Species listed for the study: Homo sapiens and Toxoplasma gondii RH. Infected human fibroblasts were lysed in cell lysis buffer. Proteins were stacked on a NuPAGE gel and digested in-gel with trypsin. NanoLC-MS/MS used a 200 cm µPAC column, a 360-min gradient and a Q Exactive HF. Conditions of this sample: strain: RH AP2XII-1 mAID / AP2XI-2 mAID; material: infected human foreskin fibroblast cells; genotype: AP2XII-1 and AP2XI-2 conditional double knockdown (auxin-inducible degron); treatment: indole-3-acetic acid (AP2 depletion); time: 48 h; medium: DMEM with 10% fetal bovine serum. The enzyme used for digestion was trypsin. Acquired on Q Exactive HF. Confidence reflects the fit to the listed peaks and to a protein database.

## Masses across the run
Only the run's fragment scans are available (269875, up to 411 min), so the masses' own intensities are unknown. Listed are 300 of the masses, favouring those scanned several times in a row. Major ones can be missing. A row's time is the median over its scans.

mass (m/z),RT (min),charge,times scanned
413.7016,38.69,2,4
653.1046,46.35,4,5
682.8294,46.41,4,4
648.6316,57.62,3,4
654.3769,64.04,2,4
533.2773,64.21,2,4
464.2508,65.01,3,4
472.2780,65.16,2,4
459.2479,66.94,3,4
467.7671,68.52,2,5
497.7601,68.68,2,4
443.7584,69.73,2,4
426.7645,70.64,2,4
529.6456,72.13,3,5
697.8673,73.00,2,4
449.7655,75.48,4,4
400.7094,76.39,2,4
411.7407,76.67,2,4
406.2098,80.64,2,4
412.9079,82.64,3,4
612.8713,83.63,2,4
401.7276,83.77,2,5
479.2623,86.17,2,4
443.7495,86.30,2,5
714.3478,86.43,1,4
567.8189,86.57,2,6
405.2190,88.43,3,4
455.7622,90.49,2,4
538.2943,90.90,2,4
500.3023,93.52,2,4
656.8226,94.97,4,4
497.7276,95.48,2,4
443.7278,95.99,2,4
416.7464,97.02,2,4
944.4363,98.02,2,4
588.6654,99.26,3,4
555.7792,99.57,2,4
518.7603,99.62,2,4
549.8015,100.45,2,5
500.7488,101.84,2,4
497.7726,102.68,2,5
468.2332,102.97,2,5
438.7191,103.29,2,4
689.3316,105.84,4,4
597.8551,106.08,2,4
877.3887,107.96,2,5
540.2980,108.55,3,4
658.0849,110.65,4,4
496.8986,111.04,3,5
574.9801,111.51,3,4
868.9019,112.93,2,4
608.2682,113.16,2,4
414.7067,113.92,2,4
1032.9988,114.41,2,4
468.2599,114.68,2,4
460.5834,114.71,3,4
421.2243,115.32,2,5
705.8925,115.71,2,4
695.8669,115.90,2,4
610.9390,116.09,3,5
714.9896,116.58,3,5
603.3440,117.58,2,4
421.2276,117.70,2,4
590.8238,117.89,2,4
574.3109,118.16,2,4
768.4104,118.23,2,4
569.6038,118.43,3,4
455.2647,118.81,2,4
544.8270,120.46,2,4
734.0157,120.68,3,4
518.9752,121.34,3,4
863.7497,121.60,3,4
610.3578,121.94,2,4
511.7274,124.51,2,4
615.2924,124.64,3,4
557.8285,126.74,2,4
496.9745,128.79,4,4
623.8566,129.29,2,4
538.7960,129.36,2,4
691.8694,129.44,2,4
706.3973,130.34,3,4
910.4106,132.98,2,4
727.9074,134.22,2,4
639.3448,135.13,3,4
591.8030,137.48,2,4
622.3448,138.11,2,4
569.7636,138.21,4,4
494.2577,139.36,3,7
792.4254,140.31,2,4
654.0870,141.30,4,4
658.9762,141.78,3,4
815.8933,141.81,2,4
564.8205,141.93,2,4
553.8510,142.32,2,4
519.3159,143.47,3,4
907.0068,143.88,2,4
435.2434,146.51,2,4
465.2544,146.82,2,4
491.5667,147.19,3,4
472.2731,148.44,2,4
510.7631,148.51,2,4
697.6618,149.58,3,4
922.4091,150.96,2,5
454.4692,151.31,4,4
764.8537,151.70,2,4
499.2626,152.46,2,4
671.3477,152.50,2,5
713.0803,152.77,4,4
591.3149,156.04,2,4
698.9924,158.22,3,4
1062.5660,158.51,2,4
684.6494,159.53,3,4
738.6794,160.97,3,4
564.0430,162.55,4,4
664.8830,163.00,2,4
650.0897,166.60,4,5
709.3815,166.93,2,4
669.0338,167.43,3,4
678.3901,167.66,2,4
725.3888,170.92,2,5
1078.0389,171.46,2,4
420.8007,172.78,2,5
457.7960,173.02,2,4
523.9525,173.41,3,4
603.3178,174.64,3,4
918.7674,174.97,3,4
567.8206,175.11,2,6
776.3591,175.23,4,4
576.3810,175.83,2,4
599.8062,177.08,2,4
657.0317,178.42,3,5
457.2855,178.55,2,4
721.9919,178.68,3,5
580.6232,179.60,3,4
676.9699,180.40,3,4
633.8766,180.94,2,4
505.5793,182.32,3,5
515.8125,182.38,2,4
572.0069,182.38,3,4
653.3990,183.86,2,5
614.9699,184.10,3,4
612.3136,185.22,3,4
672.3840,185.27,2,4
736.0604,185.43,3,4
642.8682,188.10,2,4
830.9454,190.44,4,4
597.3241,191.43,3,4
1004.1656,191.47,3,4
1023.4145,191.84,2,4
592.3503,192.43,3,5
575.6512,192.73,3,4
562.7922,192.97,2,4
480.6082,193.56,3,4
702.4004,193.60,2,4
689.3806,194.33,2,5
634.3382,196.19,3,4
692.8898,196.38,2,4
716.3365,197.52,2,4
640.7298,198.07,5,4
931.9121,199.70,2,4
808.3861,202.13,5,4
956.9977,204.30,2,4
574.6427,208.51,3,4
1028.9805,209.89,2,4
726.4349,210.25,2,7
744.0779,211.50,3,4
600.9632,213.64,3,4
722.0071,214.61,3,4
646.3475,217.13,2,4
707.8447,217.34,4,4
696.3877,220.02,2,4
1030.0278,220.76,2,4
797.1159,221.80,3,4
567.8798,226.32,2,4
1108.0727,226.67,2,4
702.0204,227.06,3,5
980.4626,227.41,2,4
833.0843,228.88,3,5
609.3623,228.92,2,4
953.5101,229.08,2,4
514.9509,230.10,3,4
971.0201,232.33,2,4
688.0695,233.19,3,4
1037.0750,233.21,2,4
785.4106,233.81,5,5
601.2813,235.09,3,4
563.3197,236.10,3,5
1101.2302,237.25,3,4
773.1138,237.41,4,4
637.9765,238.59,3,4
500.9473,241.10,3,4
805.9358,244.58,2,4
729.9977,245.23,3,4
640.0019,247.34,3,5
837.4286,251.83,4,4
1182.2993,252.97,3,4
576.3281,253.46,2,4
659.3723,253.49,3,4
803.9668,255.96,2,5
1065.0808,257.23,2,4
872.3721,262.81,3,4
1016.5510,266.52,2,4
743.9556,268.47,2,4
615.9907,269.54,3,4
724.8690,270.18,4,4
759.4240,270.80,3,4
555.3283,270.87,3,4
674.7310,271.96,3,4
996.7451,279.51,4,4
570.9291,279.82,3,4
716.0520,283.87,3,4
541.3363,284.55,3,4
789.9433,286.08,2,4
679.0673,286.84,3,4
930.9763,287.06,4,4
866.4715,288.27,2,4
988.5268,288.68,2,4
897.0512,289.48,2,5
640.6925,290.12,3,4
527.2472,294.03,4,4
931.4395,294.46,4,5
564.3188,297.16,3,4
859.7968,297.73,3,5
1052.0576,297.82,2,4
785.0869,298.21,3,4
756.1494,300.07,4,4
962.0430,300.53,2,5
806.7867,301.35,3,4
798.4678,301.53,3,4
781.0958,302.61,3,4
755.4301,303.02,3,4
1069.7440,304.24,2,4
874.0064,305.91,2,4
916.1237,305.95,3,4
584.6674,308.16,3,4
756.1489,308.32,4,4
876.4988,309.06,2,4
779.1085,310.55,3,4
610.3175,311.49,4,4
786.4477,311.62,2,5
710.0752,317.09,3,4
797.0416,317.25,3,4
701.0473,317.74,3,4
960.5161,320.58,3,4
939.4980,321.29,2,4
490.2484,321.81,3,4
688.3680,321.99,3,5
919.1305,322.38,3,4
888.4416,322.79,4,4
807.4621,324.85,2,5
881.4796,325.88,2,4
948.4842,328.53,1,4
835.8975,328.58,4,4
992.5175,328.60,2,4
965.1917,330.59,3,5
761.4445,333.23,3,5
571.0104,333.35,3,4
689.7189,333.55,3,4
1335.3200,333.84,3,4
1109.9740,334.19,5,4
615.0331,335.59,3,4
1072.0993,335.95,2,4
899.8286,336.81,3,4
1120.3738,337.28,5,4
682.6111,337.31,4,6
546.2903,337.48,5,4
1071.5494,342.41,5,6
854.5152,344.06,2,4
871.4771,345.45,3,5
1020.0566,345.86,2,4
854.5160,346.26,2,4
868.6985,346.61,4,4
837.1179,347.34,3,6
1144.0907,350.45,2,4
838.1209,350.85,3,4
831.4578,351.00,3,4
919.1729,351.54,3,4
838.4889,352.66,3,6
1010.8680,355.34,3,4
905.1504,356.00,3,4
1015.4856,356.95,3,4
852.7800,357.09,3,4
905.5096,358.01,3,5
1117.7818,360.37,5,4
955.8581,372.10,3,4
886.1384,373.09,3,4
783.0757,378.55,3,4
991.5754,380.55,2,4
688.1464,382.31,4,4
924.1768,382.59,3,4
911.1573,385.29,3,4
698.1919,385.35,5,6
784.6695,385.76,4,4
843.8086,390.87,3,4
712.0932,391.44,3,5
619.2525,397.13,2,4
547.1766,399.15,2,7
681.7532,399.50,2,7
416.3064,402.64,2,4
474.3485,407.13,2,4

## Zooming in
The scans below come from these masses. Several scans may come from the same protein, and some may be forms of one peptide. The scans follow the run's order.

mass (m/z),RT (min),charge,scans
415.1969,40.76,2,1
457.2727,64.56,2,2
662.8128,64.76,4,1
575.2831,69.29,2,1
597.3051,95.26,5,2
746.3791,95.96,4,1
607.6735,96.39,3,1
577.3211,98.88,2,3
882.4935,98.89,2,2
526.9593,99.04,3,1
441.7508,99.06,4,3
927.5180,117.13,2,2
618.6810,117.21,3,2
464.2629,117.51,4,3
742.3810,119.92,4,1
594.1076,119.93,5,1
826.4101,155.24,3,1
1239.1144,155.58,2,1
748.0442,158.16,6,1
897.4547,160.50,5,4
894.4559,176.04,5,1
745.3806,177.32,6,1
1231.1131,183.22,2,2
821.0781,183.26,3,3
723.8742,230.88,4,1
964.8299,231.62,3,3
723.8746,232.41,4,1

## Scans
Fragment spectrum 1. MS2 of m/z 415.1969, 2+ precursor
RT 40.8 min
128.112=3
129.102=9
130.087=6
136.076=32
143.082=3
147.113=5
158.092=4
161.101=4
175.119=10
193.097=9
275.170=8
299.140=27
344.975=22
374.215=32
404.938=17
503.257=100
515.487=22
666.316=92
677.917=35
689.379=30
Assignment: YYEAGAR [high, 85%] or none of these [very low, 15%]
Source protein: Fructose-bisphosphate aldolase 1 (ald-1, Q8I8I2, Toxoplasma gondii)
Fragment assignments: 175.12: y1 +R, 374.22: y4 +AGA, 503.26: y5 +E, 666.32: y6 +Y, 158.09: y1-NH3, 299.14: a2, 136.08: imm. Y

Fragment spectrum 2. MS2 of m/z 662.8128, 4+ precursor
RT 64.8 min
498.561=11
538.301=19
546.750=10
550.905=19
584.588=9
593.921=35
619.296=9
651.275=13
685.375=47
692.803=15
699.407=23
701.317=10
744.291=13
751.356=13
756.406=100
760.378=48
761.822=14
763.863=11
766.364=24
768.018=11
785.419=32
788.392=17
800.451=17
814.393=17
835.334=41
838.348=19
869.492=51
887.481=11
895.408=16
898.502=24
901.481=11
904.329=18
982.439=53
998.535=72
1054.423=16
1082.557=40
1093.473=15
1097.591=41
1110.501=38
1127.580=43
Assignment: M[Oxidation]VTHGSDC[Carbamidomethyl]PKPASHEEIAFYTVR [high, 90%]
Source protein: Fructose-bisphosphate aldolase 1 (ald-1, Q8I8I2, Toxoplasma gondii)
Fragment assignments: 538.30: y4, 685.38: y5 +F, 756.41: y6 +A, 869.49: y7 +I, 998.54: y8 +E, 1127.58: y9 +E, 760.38: y13(2+), 744.29: b7, 904.33: b8 +C[Carbamidomethyl], 692.80: b13(2+), 550.91: b15(3+) +HE, 593.92: b16(3+) +E, 982.44: b18(2+) +IA, 651.28: internal-PASHEE

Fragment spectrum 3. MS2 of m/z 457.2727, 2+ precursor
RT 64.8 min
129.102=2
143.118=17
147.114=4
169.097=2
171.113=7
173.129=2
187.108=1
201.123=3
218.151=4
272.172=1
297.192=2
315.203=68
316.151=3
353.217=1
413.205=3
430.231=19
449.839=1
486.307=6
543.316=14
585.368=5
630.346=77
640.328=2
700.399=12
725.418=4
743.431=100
Assignment: AVLSIDPAK [very high, 99%]
Source protein: Fructose-bisphosphate aldolase 1 (ald-1, Q8I8I2, Toxoplasma gondii)
Fragment assignments: 147.11: y1 +K, 218.15: y2 +A, 315.20: y3 +P, 430.23: y4 +D, 543.32: y5 +I, 630.35: y6 +S, 743.43: y7 +L, 171.11: b2 +AV, 129.10: y1-H2O, 201.12: y2-NH3, 297.19: y3-H2O, 413.21: y4-NH3, 725.42: y7-H2O, 353.22: b4-H2O, 143.12: a2, 169.10: internal-PA, 316.15: internal-SID

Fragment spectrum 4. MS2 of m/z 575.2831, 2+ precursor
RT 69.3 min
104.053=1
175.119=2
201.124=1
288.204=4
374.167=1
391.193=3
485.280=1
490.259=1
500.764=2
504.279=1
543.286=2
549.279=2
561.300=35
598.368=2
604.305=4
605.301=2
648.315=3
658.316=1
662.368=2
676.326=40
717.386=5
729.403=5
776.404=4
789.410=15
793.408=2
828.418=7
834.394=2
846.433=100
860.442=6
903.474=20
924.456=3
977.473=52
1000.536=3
Assignment: ATMGLDGLSER [very high, 99%]
Source protein: Fructose-bisphosphate aldolase 1 (ald-1, Q8I8I2, Toxoplasma gondii)
Fragment assignments: 175.12: y1 +R, 391.19: y3 +SE, 504.28: y4 +L, 561.30: y5 +G, 676.33: y6 +D, 789.41: y7 +L, 846.43: y8 +G, 977.47: y9 +M, 374.17: y3-NH3, 543.29: y5-H2O, 658.32: y6-H2O, 828.42: y8-H2O, 201.12: internal-LS, 104.05: imm. M

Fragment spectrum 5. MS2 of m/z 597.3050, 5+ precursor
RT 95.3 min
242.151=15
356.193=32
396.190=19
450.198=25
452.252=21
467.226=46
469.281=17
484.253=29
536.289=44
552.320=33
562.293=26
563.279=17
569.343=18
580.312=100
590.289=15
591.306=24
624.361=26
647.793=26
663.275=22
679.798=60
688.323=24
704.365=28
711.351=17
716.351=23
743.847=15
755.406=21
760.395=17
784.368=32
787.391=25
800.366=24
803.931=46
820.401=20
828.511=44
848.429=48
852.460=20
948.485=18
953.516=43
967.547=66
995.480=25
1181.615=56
Assignment: ALNDHHVLLEGALLKPNM[Oxidation]VTHGSDC[Carbamidomethyl]PK [low, 60%] or none of these [low, 40%]
Source protein: Fructose-bisphosphate aldolase 1 (ald-1, Q8I8I2, Toxoplasma gondii), if the peptide is right
Fragment assignments: 663.28: y6, 679.80: y12(2+), 743.85: y13(2+) +K, 688.32: b6, 787.39: b7 +V, 396.19: b4-H2O, 1181.62: b11-H2O, 591.31: b11-H2O(2+), 242.15: internal-GAL

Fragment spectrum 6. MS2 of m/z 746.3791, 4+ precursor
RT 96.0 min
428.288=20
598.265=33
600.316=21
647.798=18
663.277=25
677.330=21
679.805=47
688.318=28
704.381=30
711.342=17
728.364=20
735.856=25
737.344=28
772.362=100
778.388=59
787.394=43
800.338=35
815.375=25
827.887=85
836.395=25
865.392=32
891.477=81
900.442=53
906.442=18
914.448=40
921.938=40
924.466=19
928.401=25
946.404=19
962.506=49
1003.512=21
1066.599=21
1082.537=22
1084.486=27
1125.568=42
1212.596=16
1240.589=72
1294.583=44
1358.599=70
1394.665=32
Assignment: ALNDHHVLLEGALLKPNM[Oxidation]VTHGSDC[Carbamidomethyl]PK [low, 60%] or none of these [low, 40%]
Source protein: Fructose-bisphosphate aldolase 1 (ald-1, Q8I8I2, Toxoplasma gondii), if the peptide is right
Fragment assignments: 663.28: y6, 800.34: y7 +H, 1358.60: y12, 679.81: y12(2+), 688.32: b6, 787.39: b7 +V, 600.32: b11(2+), 647.80: y12-CH4SO(2+), 1125.57: b10-NH3

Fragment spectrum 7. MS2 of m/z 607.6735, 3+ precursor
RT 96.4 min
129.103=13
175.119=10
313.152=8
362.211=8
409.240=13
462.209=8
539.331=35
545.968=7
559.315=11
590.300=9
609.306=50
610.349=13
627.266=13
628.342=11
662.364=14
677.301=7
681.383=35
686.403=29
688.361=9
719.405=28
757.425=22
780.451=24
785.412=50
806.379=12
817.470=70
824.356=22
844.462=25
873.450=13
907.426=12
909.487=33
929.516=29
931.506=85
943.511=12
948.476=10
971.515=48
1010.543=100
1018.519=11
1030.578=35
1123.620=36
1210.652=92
Assignment: GKPTNLSITEVAH[Carbamidomethyl]GLAR [moderate, 70%] or none of these [very low, 30%]
Source protein: Fructose-bisphosphate aldolase 1 (ald-1, Q8I8I2, Toxoplasma gondii), if the peptide is right
Fragment assignments: 175.12: y1 +R, 610.35: y5, 681.38: y6 +A, 780.45: y7 +V, 909.49: y8 +E, 1010.54: y9 +T, 1123.62: y10 +I, 1210.65: y11 +S, 662.36: y12(2+) +L, 719.41: y13(2+) +N, 545.97: y15(3+) +PT, 313.15: internal-PTN

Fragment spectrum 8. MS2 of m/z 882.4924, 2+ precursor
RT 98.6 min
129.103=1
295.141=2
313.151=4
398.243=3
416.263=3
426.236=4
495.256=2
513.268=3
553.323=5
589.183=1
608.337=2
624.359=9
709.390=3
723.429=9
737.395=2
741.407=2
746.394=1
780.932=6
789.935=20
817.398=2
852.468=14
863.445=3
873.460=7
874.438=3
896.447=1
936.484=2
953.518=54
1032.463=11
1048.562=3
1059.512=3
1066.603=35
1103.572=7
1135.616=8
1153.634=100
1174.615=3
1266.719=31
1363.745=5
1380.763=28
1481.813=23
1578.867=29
Assignment: GKPTNLSITEVAHGLAR [very high, 99%]
Source protein: Fructose-bisphosphate aldolase 1 (ald-1, Q8I8I2, Toxoplasma gondii)
Fragment assignments: 416.26: y4, 553.32: y5 +H, 624.36: y6 +A, 723.43: y7 +V, 852.47: y8 +E, 953.52: y9 +T, 1066.60: y10 +I, 1153.63: y11 +S, 1266.72: y12 +L, 1380.76: y13 +N, 1481.81: y14 +T, 741.41: y14(2+), 1578.87: y15 +P, 789.94: y15(2+), 936.48: y9-NH3, 1135.62: y11-H2O, 1363.75: y13-NH3, 780.93: y15-H2O(2+), 295.14: internal-PTN-H2O, 313.15: internal-PTN, 426.24: internal-PTNL, 513.27: internal-PTNLS

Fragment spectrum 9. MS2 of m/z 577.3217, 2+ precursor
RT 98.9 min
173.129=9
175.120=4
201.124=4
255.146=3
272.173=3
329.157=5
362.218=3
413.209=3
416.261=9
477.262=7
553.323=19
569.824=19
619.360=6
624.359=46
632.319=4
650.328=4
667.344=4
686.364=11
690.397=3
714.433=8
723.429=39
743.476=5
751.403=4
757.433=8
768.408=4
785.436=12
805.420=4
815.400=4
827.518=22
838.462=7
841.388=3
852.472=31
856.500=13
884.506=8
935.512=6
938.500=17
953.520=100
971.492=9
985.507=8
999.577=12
Against scan 8, the neutral mass is about 610.34 Da lighter. Shared peaks include that scan's y4, y5, y6, y7, y8 and y9.
Assignment: SITEVAHGLAR [very high, 99%]
Source protein: Fructose-bisphosphate aldolase 1 (ald-1, Q8I8I2, Toxoplasma gondii)
Fragment assignments: 175.12: y1 +R, 416.26: y4 +GLA, 553.32: y5 +H, 624.36: y6 +A, 723.43: y7 +V, 362.22: y7(2+), 852.47: y8 +E, 953.52: y9 +T, 477.26: y9(2+), 201.12: b2 +SI, 935.51: y9-H2O, 413.21: b4-H2O, 173.13: a2

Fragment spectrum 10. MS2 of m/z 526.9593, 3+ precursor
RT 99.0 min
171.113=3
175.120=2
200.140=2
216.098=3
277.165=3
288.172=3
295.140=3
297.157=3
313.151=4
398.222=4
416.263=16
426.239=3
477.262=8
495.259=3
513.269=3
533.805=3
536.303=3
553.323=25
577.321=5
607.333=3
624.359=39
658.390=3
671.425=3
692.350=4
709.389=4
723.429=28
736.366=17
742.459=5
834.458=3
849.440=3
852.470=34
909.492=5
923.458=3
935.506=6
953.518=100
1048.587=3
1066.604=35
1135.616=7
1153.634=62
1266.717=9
Against scan 8, this peptide measures about 185.11 Da lighter. Shared peaks include scan 8's y5, y6, y7, y8, y9, y10, y11 and y12.
Assignment: PTNLSITEVAHGLAR [very high, 99%]
Source protein: Fructose-bisphosphate aldolase 1 (ald-1, Q8I8I2, Toxoplasma gondii)
Fragment assignments: 175.12: y1 +R, 416.26: y4 +GLA, 553.32: y5 +H, 277.17: y5(2+), 624.36: y6 +A, 723.43: y7 +V, 852.47: y8 +E, 953.52: y9 +T, 477.26: y9(2+), 1066.60: y10 +I, 533.81: y10(2+), 1153.63: y11 +S, 577.32: y11(2+), 1266.72: y12 +L, 313.15: b3 +PTN, 426.24: b4 +L, 513.27: b5 +S, 607.33: y6-NH3, 834.46: y8-H2O, 935.51: y9-H2O, 1048.59: y10-H2O, 1135.62: y11-H2O, 295.14: b3-H2O, 495.26: b5-H2O, 709.39: b7-H2O, 171.11: a2, 216.10: internal-TN

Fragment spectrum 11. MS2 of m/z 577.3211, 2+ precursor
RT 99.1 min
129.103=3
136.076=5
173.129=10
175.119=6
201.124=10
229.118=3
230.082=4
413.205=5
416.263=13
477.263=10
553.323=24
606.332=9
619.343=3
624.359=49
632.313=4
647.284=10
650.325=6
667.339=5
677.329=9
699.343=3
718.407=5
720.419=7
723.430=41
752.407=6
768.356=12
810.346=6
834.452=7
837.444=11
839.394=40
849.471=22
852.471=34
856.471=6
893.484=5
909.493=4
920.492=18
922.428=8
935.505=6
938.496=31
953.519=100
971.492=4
The same precursor as scan 9 and at about the same time. Recurring here: scan 9's y1, y4, y5, y6, y7, y8, y9 and y9(2+).
Assignment: SITEVAHGLAR [very high, 99%]
Source protein: Fructose-bisphosphate aldolase 1 (ald-1, Q8I8I2, Toxoplasma gondii)
Fragment assignments: 175.12: y1 +R, 416.26: y4 +GLA, 553.32: y5 +H, 624.36: y6 +A, 723.43: y7 +V, 852.47: y8 +E, 953.52: y9 +T, 477.26: y9(2+), 201.12: b2 +SI, 834.45: y8-H2O, 935.51: y9-H2O, 413.21: b4-H2O, 173.13: a2, 229.12: internal-EV

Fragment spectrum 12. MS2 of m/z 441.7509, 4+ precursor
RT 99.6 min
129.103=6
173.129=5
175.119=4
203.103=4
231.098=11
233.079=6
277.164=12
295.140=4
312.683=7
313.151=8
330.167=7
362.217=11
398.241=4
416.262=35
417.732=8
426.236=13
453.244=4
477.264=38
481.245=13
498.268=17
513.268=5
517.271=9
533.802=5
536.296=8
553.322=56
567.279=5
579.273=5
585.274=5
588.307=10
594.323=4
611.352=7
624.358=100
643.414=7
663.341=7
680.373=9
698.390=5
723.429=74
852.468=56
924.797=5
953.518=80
The same neutral mass as scan 8, at another charge. Shared peaks include scan 8's y4, y5, y6, y7, y8 and y9.
Assignment: GKPTNLSITEVAHGLAR [very high, 99%]
Source protein: Fructose-bisphosphate aldolase 1 (ald-1, Q8I8I2, Toxoplasma gondii)
Fragment assignments: 175.12: y1 +R, 416.26: y4 +GLA, 553.32: y5 +H, 277.16: y5(2+), 624.36: y6 +A, 312.68: y6(2+), 723.43: y7 +V, 362.22: y7(2+), 852.47: y8 +E, 953.52: y9 +T, 477.26: y9(2+), 533.80: y10(2+) +I, 498.27: b5, 611.35: b6 +L, 698.39: b7 +S, 536.30: y5-NH3, 417.73: y8-H2O(2+), 481.25: b5-NH3, 594.32: b6-NH3, 680.37: b7-H2O, 203.10: internal-TE-CO, 231.10: internal-TE, 295.14: internal-PTN-H2O, 313.15: internal-PTN, 330.17: internal-TEV, 426.24: internal-PTNL, 513.27: internal-PTNLS

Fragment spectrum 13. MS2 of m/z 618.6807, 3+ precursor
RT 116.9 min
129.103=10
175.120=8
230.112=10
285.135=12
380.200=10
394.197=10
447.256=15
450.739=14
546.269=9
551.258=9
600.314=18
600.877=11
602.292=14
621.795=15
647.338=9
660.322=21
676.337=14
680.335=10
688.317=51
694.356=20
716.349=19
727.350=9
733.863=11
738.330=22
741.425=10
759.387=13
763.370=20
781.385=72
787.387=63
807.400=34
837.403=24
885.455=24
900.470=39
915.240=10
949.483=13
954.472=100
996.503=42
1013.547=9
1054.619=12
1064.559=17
Assignment: ALNDHHVLLEGALLKPN [high, 90%]
Source protein: Fructose-bisphosphate aldolase 1 (ald-1, Q8I8I2, Toxoplasma gondii)
Fragment assignments: 230.11: y2 +PN, 551.26: b5, 688.32: b6 +H, 787.39: b7 +V, 394.20: b7(2+), 900.47: b8 +L, 450.74: b8(2+), 1013.55: b9 +L, 600.31: b11(2+) +EG, 660.32: a6, 759.39: a7

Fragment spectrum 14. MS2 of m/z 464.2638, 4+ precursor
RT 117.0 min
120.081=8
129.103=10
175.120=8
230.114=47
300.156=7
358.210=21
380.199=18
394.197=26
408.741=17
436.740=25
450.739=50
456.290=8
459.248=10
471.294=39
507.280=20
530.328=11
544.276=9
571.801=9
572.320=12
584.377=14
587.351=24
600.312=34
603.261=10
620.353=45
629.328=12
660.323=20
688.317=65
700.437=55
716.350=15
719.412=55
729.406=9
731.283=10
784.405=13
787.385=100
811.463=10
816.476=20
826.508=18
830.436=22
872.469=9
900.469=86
Same neutral mass as scan 13, in a different charge state and at about the same time. Shared peaks include scan 13's b6, b7, b7(2+), b8, b8(2+), b11(2+) and y2.
Assignment: ALNDHHVLLEGALLKPN [very high, 99%]
Source protein: Fructose-bisphosphate aldolase 1 (ald-1, Q8I8I2, Toxoplasma gondii)
Fragment assignments: 230.11: y2 +PN, 358.21: y3 +K, 471.29: y4 +L, 584.38: y5 +L, 688.32: b6, 787.39: b7 +V, 394.20: b7(2+), 900.47: b8 +L, 450.74: b8(2+), 507.28: b9(2+) +L, 571.80: b10(2+) +E, 600.31: b11(2+) +G, 660.32: a6, 872.47: a8, 300.16: internal-LEG

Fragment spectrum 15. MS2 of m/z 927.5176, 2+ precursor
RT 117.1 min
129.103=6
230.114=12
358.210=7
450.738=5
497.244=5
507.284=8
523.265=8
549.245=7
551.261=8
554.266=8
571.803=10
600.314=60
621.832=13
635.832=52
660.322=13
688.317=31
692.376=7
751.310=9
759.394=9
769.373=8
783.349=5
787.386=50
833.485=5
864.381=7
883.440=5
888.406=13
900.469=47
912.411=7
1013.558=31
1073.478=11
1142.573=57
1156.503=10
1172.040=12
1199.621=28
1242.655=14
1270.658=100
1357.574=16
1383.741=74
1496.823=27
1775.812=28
The same neutral mass as scan 13, in a different charge state and at about the same time. Shared peaks include that scan's b5, b6, b7, b8, b8(2+), b9, b11(2+) and y2.
Assignment: ALNDHHVLLEGALLKPN [very high, 99%]
Source protein: Fructose-bisphosphate aldolase 1 (ald-1, Q8I8I2, Toxoplasma gondii)
Fragment assignments: 230.11: y2 +PN, 358.21: y3 +K, 551.26: b5, 688.32: b6 +H, 787.39: b7 +V, 900.47: b8 +L, 450.74: b8(2+), 1013.56: b9 +L, 507.28: b9(2+), 571.80: b10(2+) +E, 1199.62: b11 +G, 600.31: b11(2+), 1270.66: b12 +A, 635.83: b12(2+), 1383.74: b13 +L, 692.38: b13(2+), 1496.82: b14 +L, 769.37: b7-H2O, 883.44: b8-NH3, 523.27: a5, 660.32: a6, 759.39: a7, 1242.66: a12

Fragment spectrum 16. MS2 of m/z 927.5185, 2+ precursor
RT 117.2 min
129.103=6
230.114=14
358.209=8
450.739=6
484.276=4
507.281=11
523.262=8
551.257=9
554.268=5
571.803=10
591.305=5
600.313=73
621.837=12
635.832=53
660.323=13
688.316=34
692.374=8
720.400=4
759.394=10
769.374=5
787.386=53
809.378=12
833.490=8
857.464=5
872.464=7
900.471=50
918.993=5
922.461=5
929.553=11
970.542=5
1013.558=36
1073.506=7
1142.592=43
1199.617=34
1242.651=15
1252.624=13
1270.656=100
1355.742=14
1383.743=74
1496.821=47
Same precursor as scan 15 and at about the same time. Recurring here: scan 15's b11(2+), b12, b12(2+), b13, b13(2+), b14, y2 and y3.
Assignment: ALNDHHVLLEGALLKPN [very high, 99%]
Source protein: Fructose-bisphosphate aldolase 1 (ald-1, Q8I8I2, Toxoplasma gondii)
Fragment assignments: 230.11: y2 +PN, 358.21: y3 +K, 551.26: b5, 688.32: b6 +H, 787.39: b7 +V, 900.47: b8 +L, 450.74: b8(2+), 1013.56: b9 +L, 507.28: b9(2+), 1142.59: b10 +E, 571.80: b10(2+), 1199.62: b11 +G, 600.31: b11(2+), 1270.66: b12 +A, 635.83: b12(2+), 1383.74: b13 +L, 692.37: b13(2+), 1496.82: b14 +L, 769.37: b7-H2O, 591.31: b11-H2O(2+), 523.26: a5, 660.32: a6, 759.39: a7, 1355.74: a13

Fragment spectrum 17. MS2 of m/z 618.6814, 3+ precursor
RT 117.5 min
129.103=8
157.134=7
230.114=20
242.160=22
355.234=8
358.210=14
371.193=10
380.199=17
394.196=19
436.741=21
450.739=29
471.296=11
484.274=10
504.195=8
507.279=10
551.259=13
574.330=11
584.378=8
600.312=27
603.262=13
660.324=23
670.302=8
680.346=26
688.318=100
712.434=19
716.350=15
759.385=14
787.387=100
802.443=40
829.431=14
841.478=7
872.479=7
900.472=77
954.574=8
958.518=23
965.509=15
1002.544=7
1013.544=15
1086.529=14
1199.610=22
The same neutral mass as scan 16, at another charge and at about the same time. The peaks in common include that scan's b7, b8, b8(2+), b9(2+), b11, b11(2+), y2 and y3.
Assignment: ALNDHHVLLEGALLKPN [very high, 99%]
Source protein: Fructose-bisphosphate aldolase 1 (ald-1, Q8I8I2, Toxoplasma gondii)
Fragment assignments: 230.11: y2 +PN, 358.21: y3 +K, 471.30: y4 +L, 584.38: y5 +L, 712.43: y7 +GA, 841.48: y8 +E, 551.26: b5, 688.32: b6 +H, 787.39: b7 +V, 394.20: b7(2+), 900.47: b8 +L, 450.74: b8(2+), 507.28: b9(2+) +L, 1199.61: b11 +EG, 600.31: b11(2+), 670.30: b6-H2O, 157.13: a2, 660.32: a6, 872.48: a8, 355.23: internal-GALL, 371.19: internal-LEGA, 504.20: internal-NDHH

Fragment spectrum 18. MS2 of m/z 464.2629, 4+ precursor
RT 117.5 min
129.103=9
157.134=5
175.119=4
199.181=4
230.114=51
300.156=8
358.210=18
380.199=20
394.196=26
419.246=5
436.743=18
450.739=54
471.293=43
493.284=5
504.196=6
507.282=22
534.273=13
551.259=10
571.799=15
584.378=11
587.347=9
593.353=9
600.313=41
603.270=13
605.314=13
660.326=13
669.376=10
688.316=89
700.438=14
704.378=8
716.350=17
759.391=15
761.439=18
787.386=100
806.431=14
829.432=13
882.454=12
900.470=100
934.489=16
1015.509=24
Same neutral mass as scan 16, in a different charge state and at about the same time. Shared peaks include scan 16's b7, b8, b8(2+), b9(2+), b10(2+), b11(2+), y2 and y3.
Assignment: ALNDHHVLLEGALLKPN [very high, 99%]
Source protein: Fructose-bisphosphate aldolase 1 (ald-1, Q8I8I2, Toxoplasma gondii)
Fragment assignments: 230.11: y2 +PN, 358.21: y3 +K, 471.29: y4 +L, 584.38: y5 +L, 551.26: b5, 688.32: b6 +H, 787.39: b7 +V, 394.20: b7(2+), 900.47: b8 +L, 450.74: b8(2+), 507.28: b9(2+) +L, 571.80: b10(2+) +E, 600.31: b11(2+) +G, 882.45: b8-H2O, 157.13: a2, 660.33: a6, 759.39: a7, 300.16: internal-LEG, 504.20: internal-NDHH

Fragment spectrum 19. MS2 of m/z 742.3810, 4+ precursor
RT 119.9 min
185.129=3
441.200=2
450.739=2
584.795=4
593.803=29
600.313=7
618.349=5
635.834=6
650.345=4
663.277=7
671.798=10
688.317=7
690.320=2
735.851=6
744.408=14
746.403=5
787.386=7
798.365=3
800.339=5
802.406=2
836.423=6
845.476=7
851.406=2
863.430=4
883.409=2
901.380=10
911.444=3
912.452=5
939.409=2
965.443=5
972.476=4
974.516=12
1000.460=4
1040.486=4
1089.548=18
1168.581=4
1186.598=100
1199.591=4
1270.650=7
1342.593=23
Compared with scan 14, the neutral mass is about 1112.47 Da heavier. Recurring here: that scan's b6, b7, b8(2+) and b11(2+). Shifted by that mass: that scan's y2 to 1342.59 (y12 here).
Assignment: ALNDHHVLLEGALLKPNMVTHGSDC[Carbamidomethyl]PK [high, 90%]
Source protein: Fructose-bisphosphate aldolase 1 (ald-1, Q8I8I2, Toxoplasma gondii)
Fragment assignments: 663.28: y6, 800.34: y7 +H, 901.38: y8 +T, 1000.46: y9 +V, 1342.59: y12 +PNM, 671.80: y12(2+), 735.85: y13(2+) +K, 185.13: b2 +AL, 688.32: b6, 787.39: b7 +V, 450.74: b8(2+) +L, 600.31: b11(2+) +LEG, 1270.65: b12 +A, 635.83: b12(2+)

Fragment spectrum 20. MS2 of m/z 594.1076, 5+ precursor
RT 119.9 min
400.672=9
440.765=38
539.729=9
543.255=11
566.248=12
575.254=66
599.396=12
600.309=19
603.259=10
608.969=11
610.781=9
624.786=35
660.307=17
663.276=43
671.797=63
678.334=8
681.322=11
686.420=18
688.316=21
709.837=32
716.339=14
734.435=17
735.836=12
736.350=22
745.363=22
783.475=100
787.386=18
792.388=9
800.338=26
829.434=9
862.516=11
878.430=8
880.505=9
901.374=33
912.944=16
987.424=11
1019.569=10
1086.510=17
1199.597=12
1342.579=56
Same neutral mass as scan 19, at another charge and at about the same time. Recurring here: scan 19's b7, b11(2+), y6, y7, y8, y12, y12(2+) and y13(2+).
Assignment: ALNDHHVLLEGALLKPNMVTHGSDC[Carbamidomethyl]PK [high, 90%]
Source protein: Fructose-bisphosphate aldolase 1 (ald-1, Q8I8I2, Toxoplasma gondii)
Fragment assignments: 663.28: y6, 800.34: y7 +H, 400.67: y7(2+), 901.37: y8 +T, 566.25: y10(2+) +MV, 1342.58: y12 +PN, 671.80: y12(2+), 735.84: y13(2+) +K, 792.39: y14(2+) +L, 912.94: y17(2+) +GAL, 608.97: y17(3+), 688.32: b6, 787.39: b7 +V, 1199.60: b11, 600.31: b11(2+), 543.26: internal-PNMVT

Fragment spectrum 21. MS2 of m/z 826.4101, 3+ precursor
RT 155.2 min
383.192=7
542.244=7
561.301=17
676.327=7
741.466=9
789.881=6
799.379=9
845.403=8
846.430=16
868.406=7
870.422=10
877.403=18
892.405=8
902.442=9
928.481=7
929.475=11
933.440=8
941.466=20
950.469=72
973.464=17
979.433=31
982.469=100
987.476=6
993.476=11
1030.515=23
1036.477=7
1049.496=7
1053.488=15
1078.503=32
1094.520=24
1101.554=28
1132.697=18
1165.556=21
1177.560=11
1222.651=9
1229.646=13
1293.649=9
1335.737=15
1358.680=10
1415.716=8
Compared with scan 4, this peptide measures about 1327.66 Da heavier. Recurring here: that scan's y5, y6 and y8.
Assignment: GLETLPLTDDEKATM[Oxidation]GLDGLSER [high, 90%]
Source protein: Fructose-bisphosphate aldolase 1 (ald-1, Q8I8I2, Toxoplasma gondii)
Fragment assignments: 561.30: y5, 676.33: y6 +D, 846.43: y8 +GL, 993.48: y9 +M[Oxidation], 1094.52: y10 +T, 1165.56: y11 +A, 1293.65: y12 +K, 877.40: y16(2+), 982.47: y18(2+) +PL, 987.48: b19(2+), 929.48: y9-CH4SO, 1030.52: y10-CH4SO, 1101.55: y11-CH4SO, 1229.65: y12-CH4SO, 845.40: y16-CH4SO(2+), 950.47: y18-CH4SO(2+), 973.46: y18-H2O(2+), 383.19: b4-H2O, 542.24: internal-PLTDD

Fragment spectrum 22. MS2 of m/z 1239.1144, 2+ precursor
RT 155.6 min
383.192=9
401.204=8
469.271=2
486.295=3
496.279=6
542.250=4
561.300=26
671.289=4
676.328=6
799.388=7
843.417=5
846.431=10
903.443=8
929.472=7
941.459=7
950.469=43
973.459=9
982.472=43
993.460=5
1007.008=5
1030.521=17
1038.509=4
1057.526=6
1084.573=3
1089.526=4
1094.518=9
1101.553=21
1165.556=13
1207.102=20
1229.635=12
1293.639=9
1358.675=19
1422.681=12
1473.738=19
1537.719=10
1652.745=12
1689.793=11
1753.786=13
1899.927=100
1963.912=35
Same neutral mass as scan 21, in a different charge state and at about the same time. The peaks in common include that scan's y5, y6, y8, y9, y10, y11, y12 and y18(2+).
Assignment: GLETLPLTDDEKATM[Oxidation]GLDGLSER [very high, 99%]
Source protein: Fructose-bisphosphate aldolase 1 (ald-1, Q8I8I2, Toxoplasma gondii)
Fragment assignments: 561.30: y5, 676.33: y6 +D, 846.43: y8 +GL, 993.46: y9 +M[Oxidation], 1094.52: y10 +T, 1165.56: y11 +A, 1293.64: y12 +K, 1422.68: y13 +E, 1537.72: y14 +D, 1652.75: y15 +D, 1753.79: y16 +T, 1963.91: y18 +PL, 982.47: y18(2+), 1089.53: y20(2+) +TL, 401.20: b4, 929.47: y9-CH4SO, 1030.52: y10-CH4SO, 1101.55: y11-CH4SO, 1689.79: y16-CH4SO, 1899.93: y18-CH4SO, 950.47: y18-CH4SO(2+), 973.46: y18-H2O(2+), 383.19: b4-H2O, 496.28: b5-H2O, 1207.10: precursor-CH4SO(2+), 542.25: internal-PLTDD, 671.29: internal-PLTDDE

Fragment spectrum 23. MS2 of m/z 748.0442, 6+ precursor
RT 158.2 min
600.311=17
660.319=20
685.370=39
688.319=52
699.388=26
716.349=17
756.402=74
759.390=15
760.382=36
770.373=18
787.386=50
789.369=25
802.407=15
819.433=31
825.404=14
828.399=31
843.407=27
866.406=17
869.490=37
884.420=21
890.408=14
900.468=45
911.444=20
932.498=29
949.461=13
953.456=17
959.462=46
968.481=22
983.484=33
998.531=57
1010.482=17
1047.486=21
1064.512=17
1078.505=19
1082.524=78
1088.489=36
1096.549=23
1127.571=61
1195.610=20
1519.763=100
Relative to scan 2, the neutral mass is about 1835.00 Da heavier. Recurring here: that scan's y5, y6, y7, y8, y9 and y13(2+).
Assignment: ALNDHHVLLEGALLKPNM[Oxidation]VTHGSDC[Carbamidomethyl]PKPASHEEIAFYTVR [high, 90%]
Source protein: Fructose-bisphosphate aldolase 1 (ald-1, Q8I8I2, Toxoplasma gondii)
Fragment assignments: 685.37: y5, 756.40: y6 +A, 869.49: y7 +I, 998.53: y8 +E, 1127.57: y9 +E, 1519.76: y13, 760.38: y13(2+), 1010.48: y17(2+), 1082.52: y19(2+) +GS, 688.32: b6, 787.39: b7 +V, 900.47: b8 +L, 600.31: b11(2+) +LEG, 770.37: b7-NH3, 660.32: a6, 759.39: a7
Likely co-fragmented peptide: HITIFSPDGNLYQVEYAM[Oxidation]K, charge 3, m/z 748.04; its peaks: 699.39: b6, 884.42: y7, 968.48: b9, 1047.49: y8, 1195.61: b11

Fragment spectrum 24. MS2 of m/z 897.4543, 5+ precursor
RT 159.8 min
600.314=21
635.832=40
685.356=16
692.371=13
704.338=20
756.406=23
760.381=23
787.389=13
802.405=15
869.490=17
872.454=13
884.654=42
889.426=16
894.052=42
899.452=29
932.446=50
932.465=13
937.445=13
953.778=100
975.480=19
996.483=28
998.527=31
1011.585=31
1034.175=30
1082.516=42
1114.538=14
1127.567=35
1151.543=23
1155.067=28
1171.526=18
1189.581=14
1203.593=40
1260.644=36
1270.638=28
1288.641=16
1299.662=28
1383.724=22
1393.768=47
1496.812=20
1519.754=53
The same neutral mass as scan 23, in a different charge state, but 2 min later. Recurring here: scan 23's y5, y6, y7, y8, y9, y13, y13(2+) and y19(2+).
Assignment: ALNDHHVLLEGALLKPNM[Oxidation]VTHGSDC[Carbamidomethyl]PKPASHEEIAFYTVR [high, 90%]
Source protein: Fructose-bisphosphate aldolase 1 (ald-1, Q8I8I2, Toxoplasma gondii)
Fragment assignments: 685.36: y5, 756.41: y6 +A, 869.49: y7 +I, 998.53: y8 +E, 1127.57: y9 +E, 1519.75: y13, 760.38: y13(2+), 1082.52: y19(2+), 953.78: y25(3+), 996.48: y26(3+) +K, 1034.18: y27(3+) +L, 1114.54: y30(3+) +GAL, 787.39: b7, 600.31: b11(2+), 1270.64: b12 +A, 635.83: b12(2+), 1383.72: b13 +L, 692.37: b13(2+), 1496.81: b14 +L, 884.65: precursor-CH4SO(5+), 894.05: precursor-NH3(5+)

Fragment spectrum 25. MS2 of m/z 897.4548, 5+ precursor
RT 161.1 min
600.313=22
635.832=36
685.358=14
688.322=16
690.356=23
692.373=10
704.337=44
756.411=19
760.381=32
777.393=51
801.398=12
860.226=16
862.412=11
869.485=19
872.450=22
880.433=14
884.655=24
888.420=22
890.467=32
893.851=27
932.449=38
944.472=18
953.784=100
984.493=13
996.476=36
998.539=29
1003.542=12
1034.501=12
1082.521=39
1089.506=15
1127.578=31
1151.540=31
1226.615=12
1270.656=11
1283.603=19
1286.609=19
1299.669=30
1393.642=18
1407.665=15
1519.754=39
Same precursor as scan 24. Shared peaks include scan 24's y7, y8, y9, y13, y13(2+), y19(2+), y25(3+) and y26(3+).
Assignment: ALNDHHVLLEGALLKPNM[Oxidation]VTHGSDC[Carbamidomethyl]PKPASHEEIAFYTVR [high, 90%]
Source protein: Fructose-bisphosphate aldolase 1 (ald-1, Q8I8I2, Toxoplasma gondii)
Fragment assignments: 685.36: y5, 756.41: y6 +A, 869.49: y7 +I, 998.54: y8 +E, 1127.58: y9 +E, 1519.75: y13, 760.38: y13(2+), 1082.52: y19(2+), 953.78: y25(3+), 996.48: y26(3+) +K, 688.32: b6, 600.31: b11(2+), 1270.66: b12 +A, 635.83: b12(2+), 692.37: b13(2+) +L, 944.47: y16-NH3(2+), 884.66: precursor-CH4SO(5+), 893.85: precursor-H2O(5+)

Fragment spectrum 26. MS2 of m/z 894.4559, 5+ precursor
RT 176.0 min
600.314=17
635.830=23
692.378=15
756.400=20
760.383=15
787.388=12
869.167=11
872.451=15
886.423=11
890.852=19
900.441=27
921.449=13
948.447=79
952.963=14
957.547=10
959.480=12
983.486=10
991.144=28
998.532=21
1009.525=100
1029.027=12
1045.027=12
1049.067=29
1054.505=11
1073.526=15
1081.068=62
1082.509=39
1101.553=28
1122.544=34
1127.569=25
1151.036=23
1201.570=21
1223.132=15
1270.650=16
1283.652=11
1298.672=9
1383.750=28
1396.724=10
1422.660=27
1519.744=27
Assignment: ALNDHHVLLEGALLKPNMVTHGSDC[Carbamidomethyl]PKPASHEEIAFYTVR selected as M+1 [low, 55%] or ALNDHHVLLEGALLKPN[Deamidated]MVTHGSDC[Carbamidomethyl]PKPASHEEIAFYTVR [very low, 30%]
Deamidation and a 13C precursor both add about 1 Da.
Source protein: Fructose-bisphosphate aldolase 1 (ald-1, Q8I8I2, Toxoplasma gondii)
Fragment assignments (top candidate): 756.40: y6, 998.53: y8 +EI, 1127.57: y9 +E, 1519.74: y13, 760.38: y13(2+), 952.96: y16(2+) +C[Carbamidomethyl]PK, 1082.51: y19(2+) +GSD, 1151.04: y20(2+) +H, 1201.57: y21(2+) +T, 948.45: y25(3+), 991.14: y26(3+) +K, 787.39: b7, 600.31: b11(2+), 1270.65: b12 +A, 635.83: b12(2+), 1383.75: b13 +L, 692.38: b13(2+), 983.49: b27(3+), 1073.53: y19-H2O(2+), 890.85: precursor-NH3(5+)

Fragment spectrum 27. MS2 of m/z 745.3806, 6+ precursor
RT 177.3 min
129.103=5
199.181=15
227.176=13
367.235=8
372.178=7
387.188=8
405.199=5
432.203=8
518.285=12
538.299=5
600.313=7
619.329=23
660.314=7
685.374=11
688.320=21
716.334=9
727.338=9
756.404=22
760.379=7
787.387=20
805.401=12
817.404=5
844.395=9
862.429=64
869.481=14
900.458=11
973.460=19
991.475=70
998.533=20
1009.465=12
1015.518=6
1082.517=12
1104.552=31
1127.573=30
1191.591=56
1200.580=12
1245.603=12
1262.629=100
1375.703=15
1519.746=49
Against scan 23, this peptide measures about 15.98 Da lighter. Shared peaks include scan 23's y5, y6, y7, y8, y9, y13, y13(2+) and y19(2+).
Assignment: ALNDHHVLLEGALLKPNMVTHGSDC[Carbamidomethyl]PKPASHEEIAFYTVR [high, 90%]
Source protein: Fructose-bisphosphate aldolase 1 (ald-1, Q8I8I2, Toxoplasma gondii)
Fragment assignments: 538.30: y4, 685.37: y5 +F, 756.40: y6 +A, 869.48: y7 +I, 998.53: y8 +E, 1127.57: y9 +E, 1519.75: y13, 760.38: y13(2+), 1082.52: y19(2+), 688.32: b6, 787.39: b7 +V, 900.46: b8 +L, 600.31: b11(2+) +LEG, 372.18: internal-EEI

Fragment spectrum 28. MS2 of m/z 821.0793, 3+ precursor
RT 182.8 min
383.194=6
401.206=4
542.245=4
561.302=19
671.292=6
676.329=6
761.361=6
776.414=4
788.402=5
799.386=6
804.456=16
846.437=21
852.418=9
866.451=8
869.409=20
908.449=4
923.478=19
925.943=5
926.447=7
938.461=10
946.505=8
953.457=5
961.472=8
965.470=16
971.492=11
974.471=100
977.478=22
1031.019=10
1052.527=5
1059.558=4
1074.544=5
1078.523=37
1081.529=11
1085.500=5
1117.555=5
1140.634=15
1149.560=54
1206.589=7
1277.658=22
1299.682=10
Relative to scan 21, this peptide measures about 15.99 Da lighter. Recurring here: that scan's y5, y6 and y8. Moved by the same mass, divided by the ion's charge: that scan's y9 to 977.48, y10 to 1078.52, y11 to 1149.56, y12 to 1277.66, y16(2+) to 869.41.
Assignment: GLETLPLTDDEKATMGLDGLSER [very high, 99%]
Source protein: Fructose-bisphosphate aldolase 1 (ald-1, Q8I8I2, Toxoplasma gondii)
Fragment assignments: 561.30: y5, 676.33: y6 +D, 846.44: y8 +GL, 977.48: y9 +M, 1078.52: y10 +T, 1149.56: y11 +A, 1277.66: y12 +K, 761.36: y14(2+) +DE, 869.41: y16(2+) +TD, 925.94: y17(2+) +L, 974.47: y18(2+) +P, 1031.02: y19(2+) +L, 1081.53: y20(2+) +T, 401.21: b4, 965.47: y18-H2O(2+), 383.19: b4-H2O, 799.39: b15-H2O(2+), 542.25: internal-PLTDD, 671.29: internal-PLTDDE, 926.45: y17(2+) 13C

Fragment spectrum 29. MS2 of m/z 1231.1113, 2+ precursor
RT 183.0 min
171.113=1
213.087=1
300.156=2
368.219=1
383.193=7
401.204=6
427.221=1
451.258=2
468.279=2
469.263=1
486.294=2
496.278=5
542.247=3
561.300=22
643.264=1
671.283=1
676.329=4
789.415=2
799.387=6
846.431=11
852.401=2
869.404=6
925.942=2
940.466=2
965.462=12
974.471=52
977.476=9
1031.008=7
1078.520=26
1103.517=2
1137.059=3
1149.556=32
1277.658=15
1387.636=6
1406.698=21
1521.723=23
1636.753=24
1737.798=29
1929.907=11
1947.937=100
The same neutral mass as scan 28, in a different charge state and at about the same time. Recurring here: that scan's y9, y10, y11, y12, y16(2+), y17(2+), y18(2+) and y19(2+).
Assignment: GLETLPLTDDEKATMGLDGLSER [very high, 99%]
Source protein: Fructose-bisphosphate aldolase 1 (ald-1, Q8I8I2, Toxoplasma gondii)
Fragment assignments: 561.30: y5, 676.33: y6 +D, 789.42: y7 +L, 846.43: y8 +G, 977.48: y9 +M, 1078.52: y10 +T, 1149.56: y11 +A, 1277.66: y12 +K, 1406.70: y13 +E, 1521.72: y14 +D, 1636.75: y15 +D, 1737.80: y16 +T, 869.40: y16(2+), 925.94: y17(2+) +L, 1947.94: y18 +P, 974.47: y18(2+), 1031.01: y19(2+) +L, 171.11: b2 +GL, 300.16: b3 +E, 401.20: b4 +T, 965.46: y18-H2O(2+), 1137.06: y21-H2O(2+), 383.19: b4-H2O, 496.28: b5-H2O, 799.39: b15-H2O(2+), 427.22: internal-PLTD, 542.25: internal-PLTDD

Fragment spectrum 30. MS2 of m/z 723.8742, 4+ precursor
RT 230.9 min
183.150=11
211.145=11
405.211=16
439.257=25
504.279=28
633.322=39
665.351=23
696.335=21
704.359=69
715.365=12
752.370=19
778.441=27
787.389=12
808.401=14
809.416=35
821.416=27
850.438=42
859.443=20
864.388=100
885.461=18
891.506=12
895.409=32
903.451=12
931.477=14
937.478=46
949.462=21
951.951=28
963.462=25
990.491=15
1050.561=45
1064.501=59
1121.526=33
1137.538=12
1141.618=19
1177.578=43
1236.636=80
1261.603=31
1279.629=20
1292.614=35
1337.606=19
Assignment: LVPIVEPEILTDGSHDITVC[Carbamidomethyl]AEVTER [high, 90%]
Source protein: Fructose-bisphosphate aldolase 1 (ald-1, Q8I8I2, Toxoplasma gondii)
Fragment assignments: 405.21: y3 +TER, 504.28: y4 +V, 633.32: y5 +E, 704.36: y6 +A, 864.39: y7 +C[Carbamidomethyl], 963.46: y8 +V, 1064.50: y9 +T, 1177.58: y10 +I, 1292.61: y11 +D, 895.41: y16(2+), 951.95: y17(2+) +L, 1121.53: y20(2+) +PEI, 183.15: internal-PI-CO, 211.15: internal-PI, 439.26: internal-PIVE, 665.35: internal-PIVEPE

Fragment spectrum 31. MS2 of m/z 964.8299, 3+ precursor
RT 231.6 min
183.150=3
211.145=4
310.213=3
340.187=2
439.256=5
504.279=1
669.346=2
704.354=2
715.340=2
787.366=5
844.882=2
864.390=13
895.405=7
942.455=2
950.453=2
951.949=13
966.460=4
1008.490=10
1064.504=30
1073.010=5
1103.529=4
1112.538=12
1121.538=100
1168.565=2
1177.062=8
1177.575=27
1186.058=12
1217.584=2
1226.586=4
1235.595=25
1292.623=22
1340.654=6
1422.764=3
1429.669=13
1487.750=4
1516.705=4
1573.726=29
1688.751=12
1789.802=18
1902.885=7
The same neutral mass as scan 30, in a different charge state. Recurring here: scan 30's y6, y7, y9, y10, y11, y16(2+), y17(2+) and y20(2+).
Assignment: LVPIVEPEILTDGSHDITVC[Carbamidomethyl]AEVTER [very high, 99%]
Source protein: Fructose-bisphosphate aldolase 1 (ald-1, Q8I8I2, Toxoplasma gondii)
Fragment assignments: 504.28: y4, 704.35: y6 +AE, 864.39: y7 +C[Carbamidomethyl], 1064.50: y9 +TV, 1177.58: y10 +I, 1292.62: y11 +D, 1429.67: y12 +H, 715.34: y12(2+), 1516.71: y13 +S, 1573.73: y14 +G, 787.37: y14(2+), 1688.75: y15 +D, 844.88: y15(2+), 1789.80: y16 +T, 895.41: y16(2+), 1902.89: y17 +L, 951.95: y17(2+), 1008.49: y18(2+) +I, 1073.01: y19(2+) +E, 1121.54: y20(2+) +P, 1186.06: y21(2+) +E, 1235.60: y22(2+) +V, 1340.65: y24(2+) +PI, 310.21: b3 +LVP, 1112.54: y20-H2O(2+), 1177.06: y21-H2O(2+), 1226.59: y22-H2O(2+), 183.15: internal-PI-CO, 211.15: internal-PI, 340.19: internal-PEI, 439.26: internal-PIVE, 669.35: internal-PEILTD

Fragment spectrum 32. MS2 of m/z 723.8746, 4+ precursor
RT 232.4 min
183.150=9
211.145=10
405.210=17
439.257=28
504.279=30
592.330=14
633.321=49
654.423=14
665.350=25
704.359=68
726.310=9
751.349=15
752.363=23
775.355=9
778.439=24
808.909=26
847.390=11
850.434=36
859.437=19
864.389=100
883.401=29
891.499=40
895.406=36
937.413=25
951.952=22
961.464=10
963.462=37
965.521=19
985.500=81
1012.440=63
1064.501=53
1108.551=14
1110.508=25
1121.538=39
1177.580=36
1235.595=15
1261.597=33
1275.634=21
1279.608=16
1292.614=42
The same neutral mass as scan 31, in a different charge state. Shared peaks include scan 31's y7, y9, y10, y11, y16(2+), y17(2+), y20(2+) and y22(2+).
Assignment: LVPIVEPEILTDGSHDITVC[Carbamidomethyl]AEVTER [very high, 99%]
Source protein: Fructose-bisphosphate aldolase 1 (ald-1, Q8I8I2, Toxoplasma gondii)
Fragment assignments: 405.21: y3 +TER, 504.28: y4 +V, 633.32: y5 +E, 704.36: y6 +A, 864.39: y7 +C[Carbamidomethyl], 963.46: y8 +V, 1064.50: y9 +T, 1177.58: y10 +I, 1292.61: y11 +D, 895.41: y16(2+), 951.95: y17(2+) +L, 1121.54: y20(2+) +PEI, 1235.60: y22(2+) +VE, 965.52: b18(2+), 183.15: internal-PI-CO, 211.15: internal-PI, 439.26: internal-PIVE, 665.35: internal-PIVEPE

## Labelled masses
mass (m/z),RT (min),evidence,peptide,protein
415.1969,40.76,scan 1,YYEAGAR,ald-1
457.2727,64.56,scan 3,AVLSIDPAK,ald-1
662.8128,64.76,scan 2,M[Oxidation]VTHGSDC[Carbamidomethyl]PKPASHEEIAFYTVR,ald-1
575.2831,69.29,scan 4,ATMGLDGLSER,ald-1
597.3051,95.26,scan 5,ALNDHHVLLEGALLKPNM[Oxidation]VTHGSDC[Carbamidomethyl]PK (uncertain),"ald-1, if the peptide is right"
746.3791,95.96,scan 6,ALNDHHVLLEGALLKPNM[Oxidation]VTHGSDC[Carbamidomethyl]PK (uncertain),"ald-1, if the peptide is right"
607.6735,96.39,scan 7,GKPTNLSITEVAH[Carbamidomethyl]GLAR (uncertain),"ald-1, if the peptide is right"
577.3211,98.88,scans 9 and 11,SITEVAHGLAR,ald-1
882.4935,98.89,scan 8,GKPTNLSITEVAHGLAR,ald-1
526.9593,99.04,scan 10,PTNLSITEVAHGLAR,ald-1
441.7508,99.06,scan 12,GKPTNLSITEVAHGLAR,ald-1
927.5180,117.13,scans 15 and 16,ALNDHHVLLEGALLKPN,ald-1
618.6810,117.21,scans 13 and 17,ALNDHHVLLEGALLKPN,ald-1
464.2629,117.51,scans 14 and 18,ALNDHHVLLEGALLKPN,ald-1
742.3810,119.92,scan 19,ALNDHHVLLEGALLKPNMVTHGSDC[Carbamidomethyl]PK,ald-1
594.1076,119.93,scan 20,ALNDHHVLLEGALLKPNMVTHGSDC[Carbamidomethyl]PK,ald-1
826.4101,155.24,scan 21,GLETLPLTDDEKATM[Oxidation]GLDGLSER,ald-1
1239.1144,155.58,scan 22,GLETLPLTDDEKATM[Oxidation]GLDGLSER,ald-1
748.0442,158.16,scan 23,ALNDHHVLLEGALLKPNM[Oxidation]VTHGSDC[Carbamidomethyl]PKPASHEEIAFYTVR,ald-1
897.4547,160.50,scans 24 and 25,ALNDHHVLLEGALLKPNM[Oxidation]VTHGSDC[Carbamidomethyl]PKPASHEEIAFYTVR,ald-1
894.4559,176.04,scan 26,ALNDHHVLLEGALLKPNMVTHGSDC[Carbamidomethyl]PKPASHEEIAFYTVR selected as M+1 (uncertain),ald-1
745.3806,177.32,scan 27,ALNDHHVLLEGALLKPNMVTHGSDC[Carbamidomethyl]PKPASHEEIAFYTVR,ald-1
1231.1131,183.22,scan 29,GLETLPLTDDEKATMGLDGLSER,ald-1
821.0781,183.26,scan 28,GLETLPLTDDEKATMGLDGLSER,ald-1
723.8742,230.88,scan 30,LVPIVEPEILTDGSHDITVC[Carbamidomethyl]AEVTER,ald-1
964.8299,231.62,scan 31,LVPIVEPEILTDGSHDITVC[Carbamidomethyl]AEVTER,ald-1
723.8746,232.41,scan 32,LVPIVEPEILTDGSHDITVC[Carbamidomethyl]AEVTER,ald-1

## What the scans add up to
- Scans 1, 2, 3, 4, 8, 9, 10, 11, 12, 13, 14, 15, 16, 17, 18, 19, 20, 21, 22, 23, 24, 25, 26, 27, 28, 29, 30, 31 and 32: 12 peptides of Fructose-bisphosphate aldolase 1 (ald-1, Q8I8I2, Toxoplasma gondii). These scans cover residues 111-133, 137-143, 149-174, 184-209 and 217-256 of its 363 residues. Scans 5, 6 and 7 may belong here too.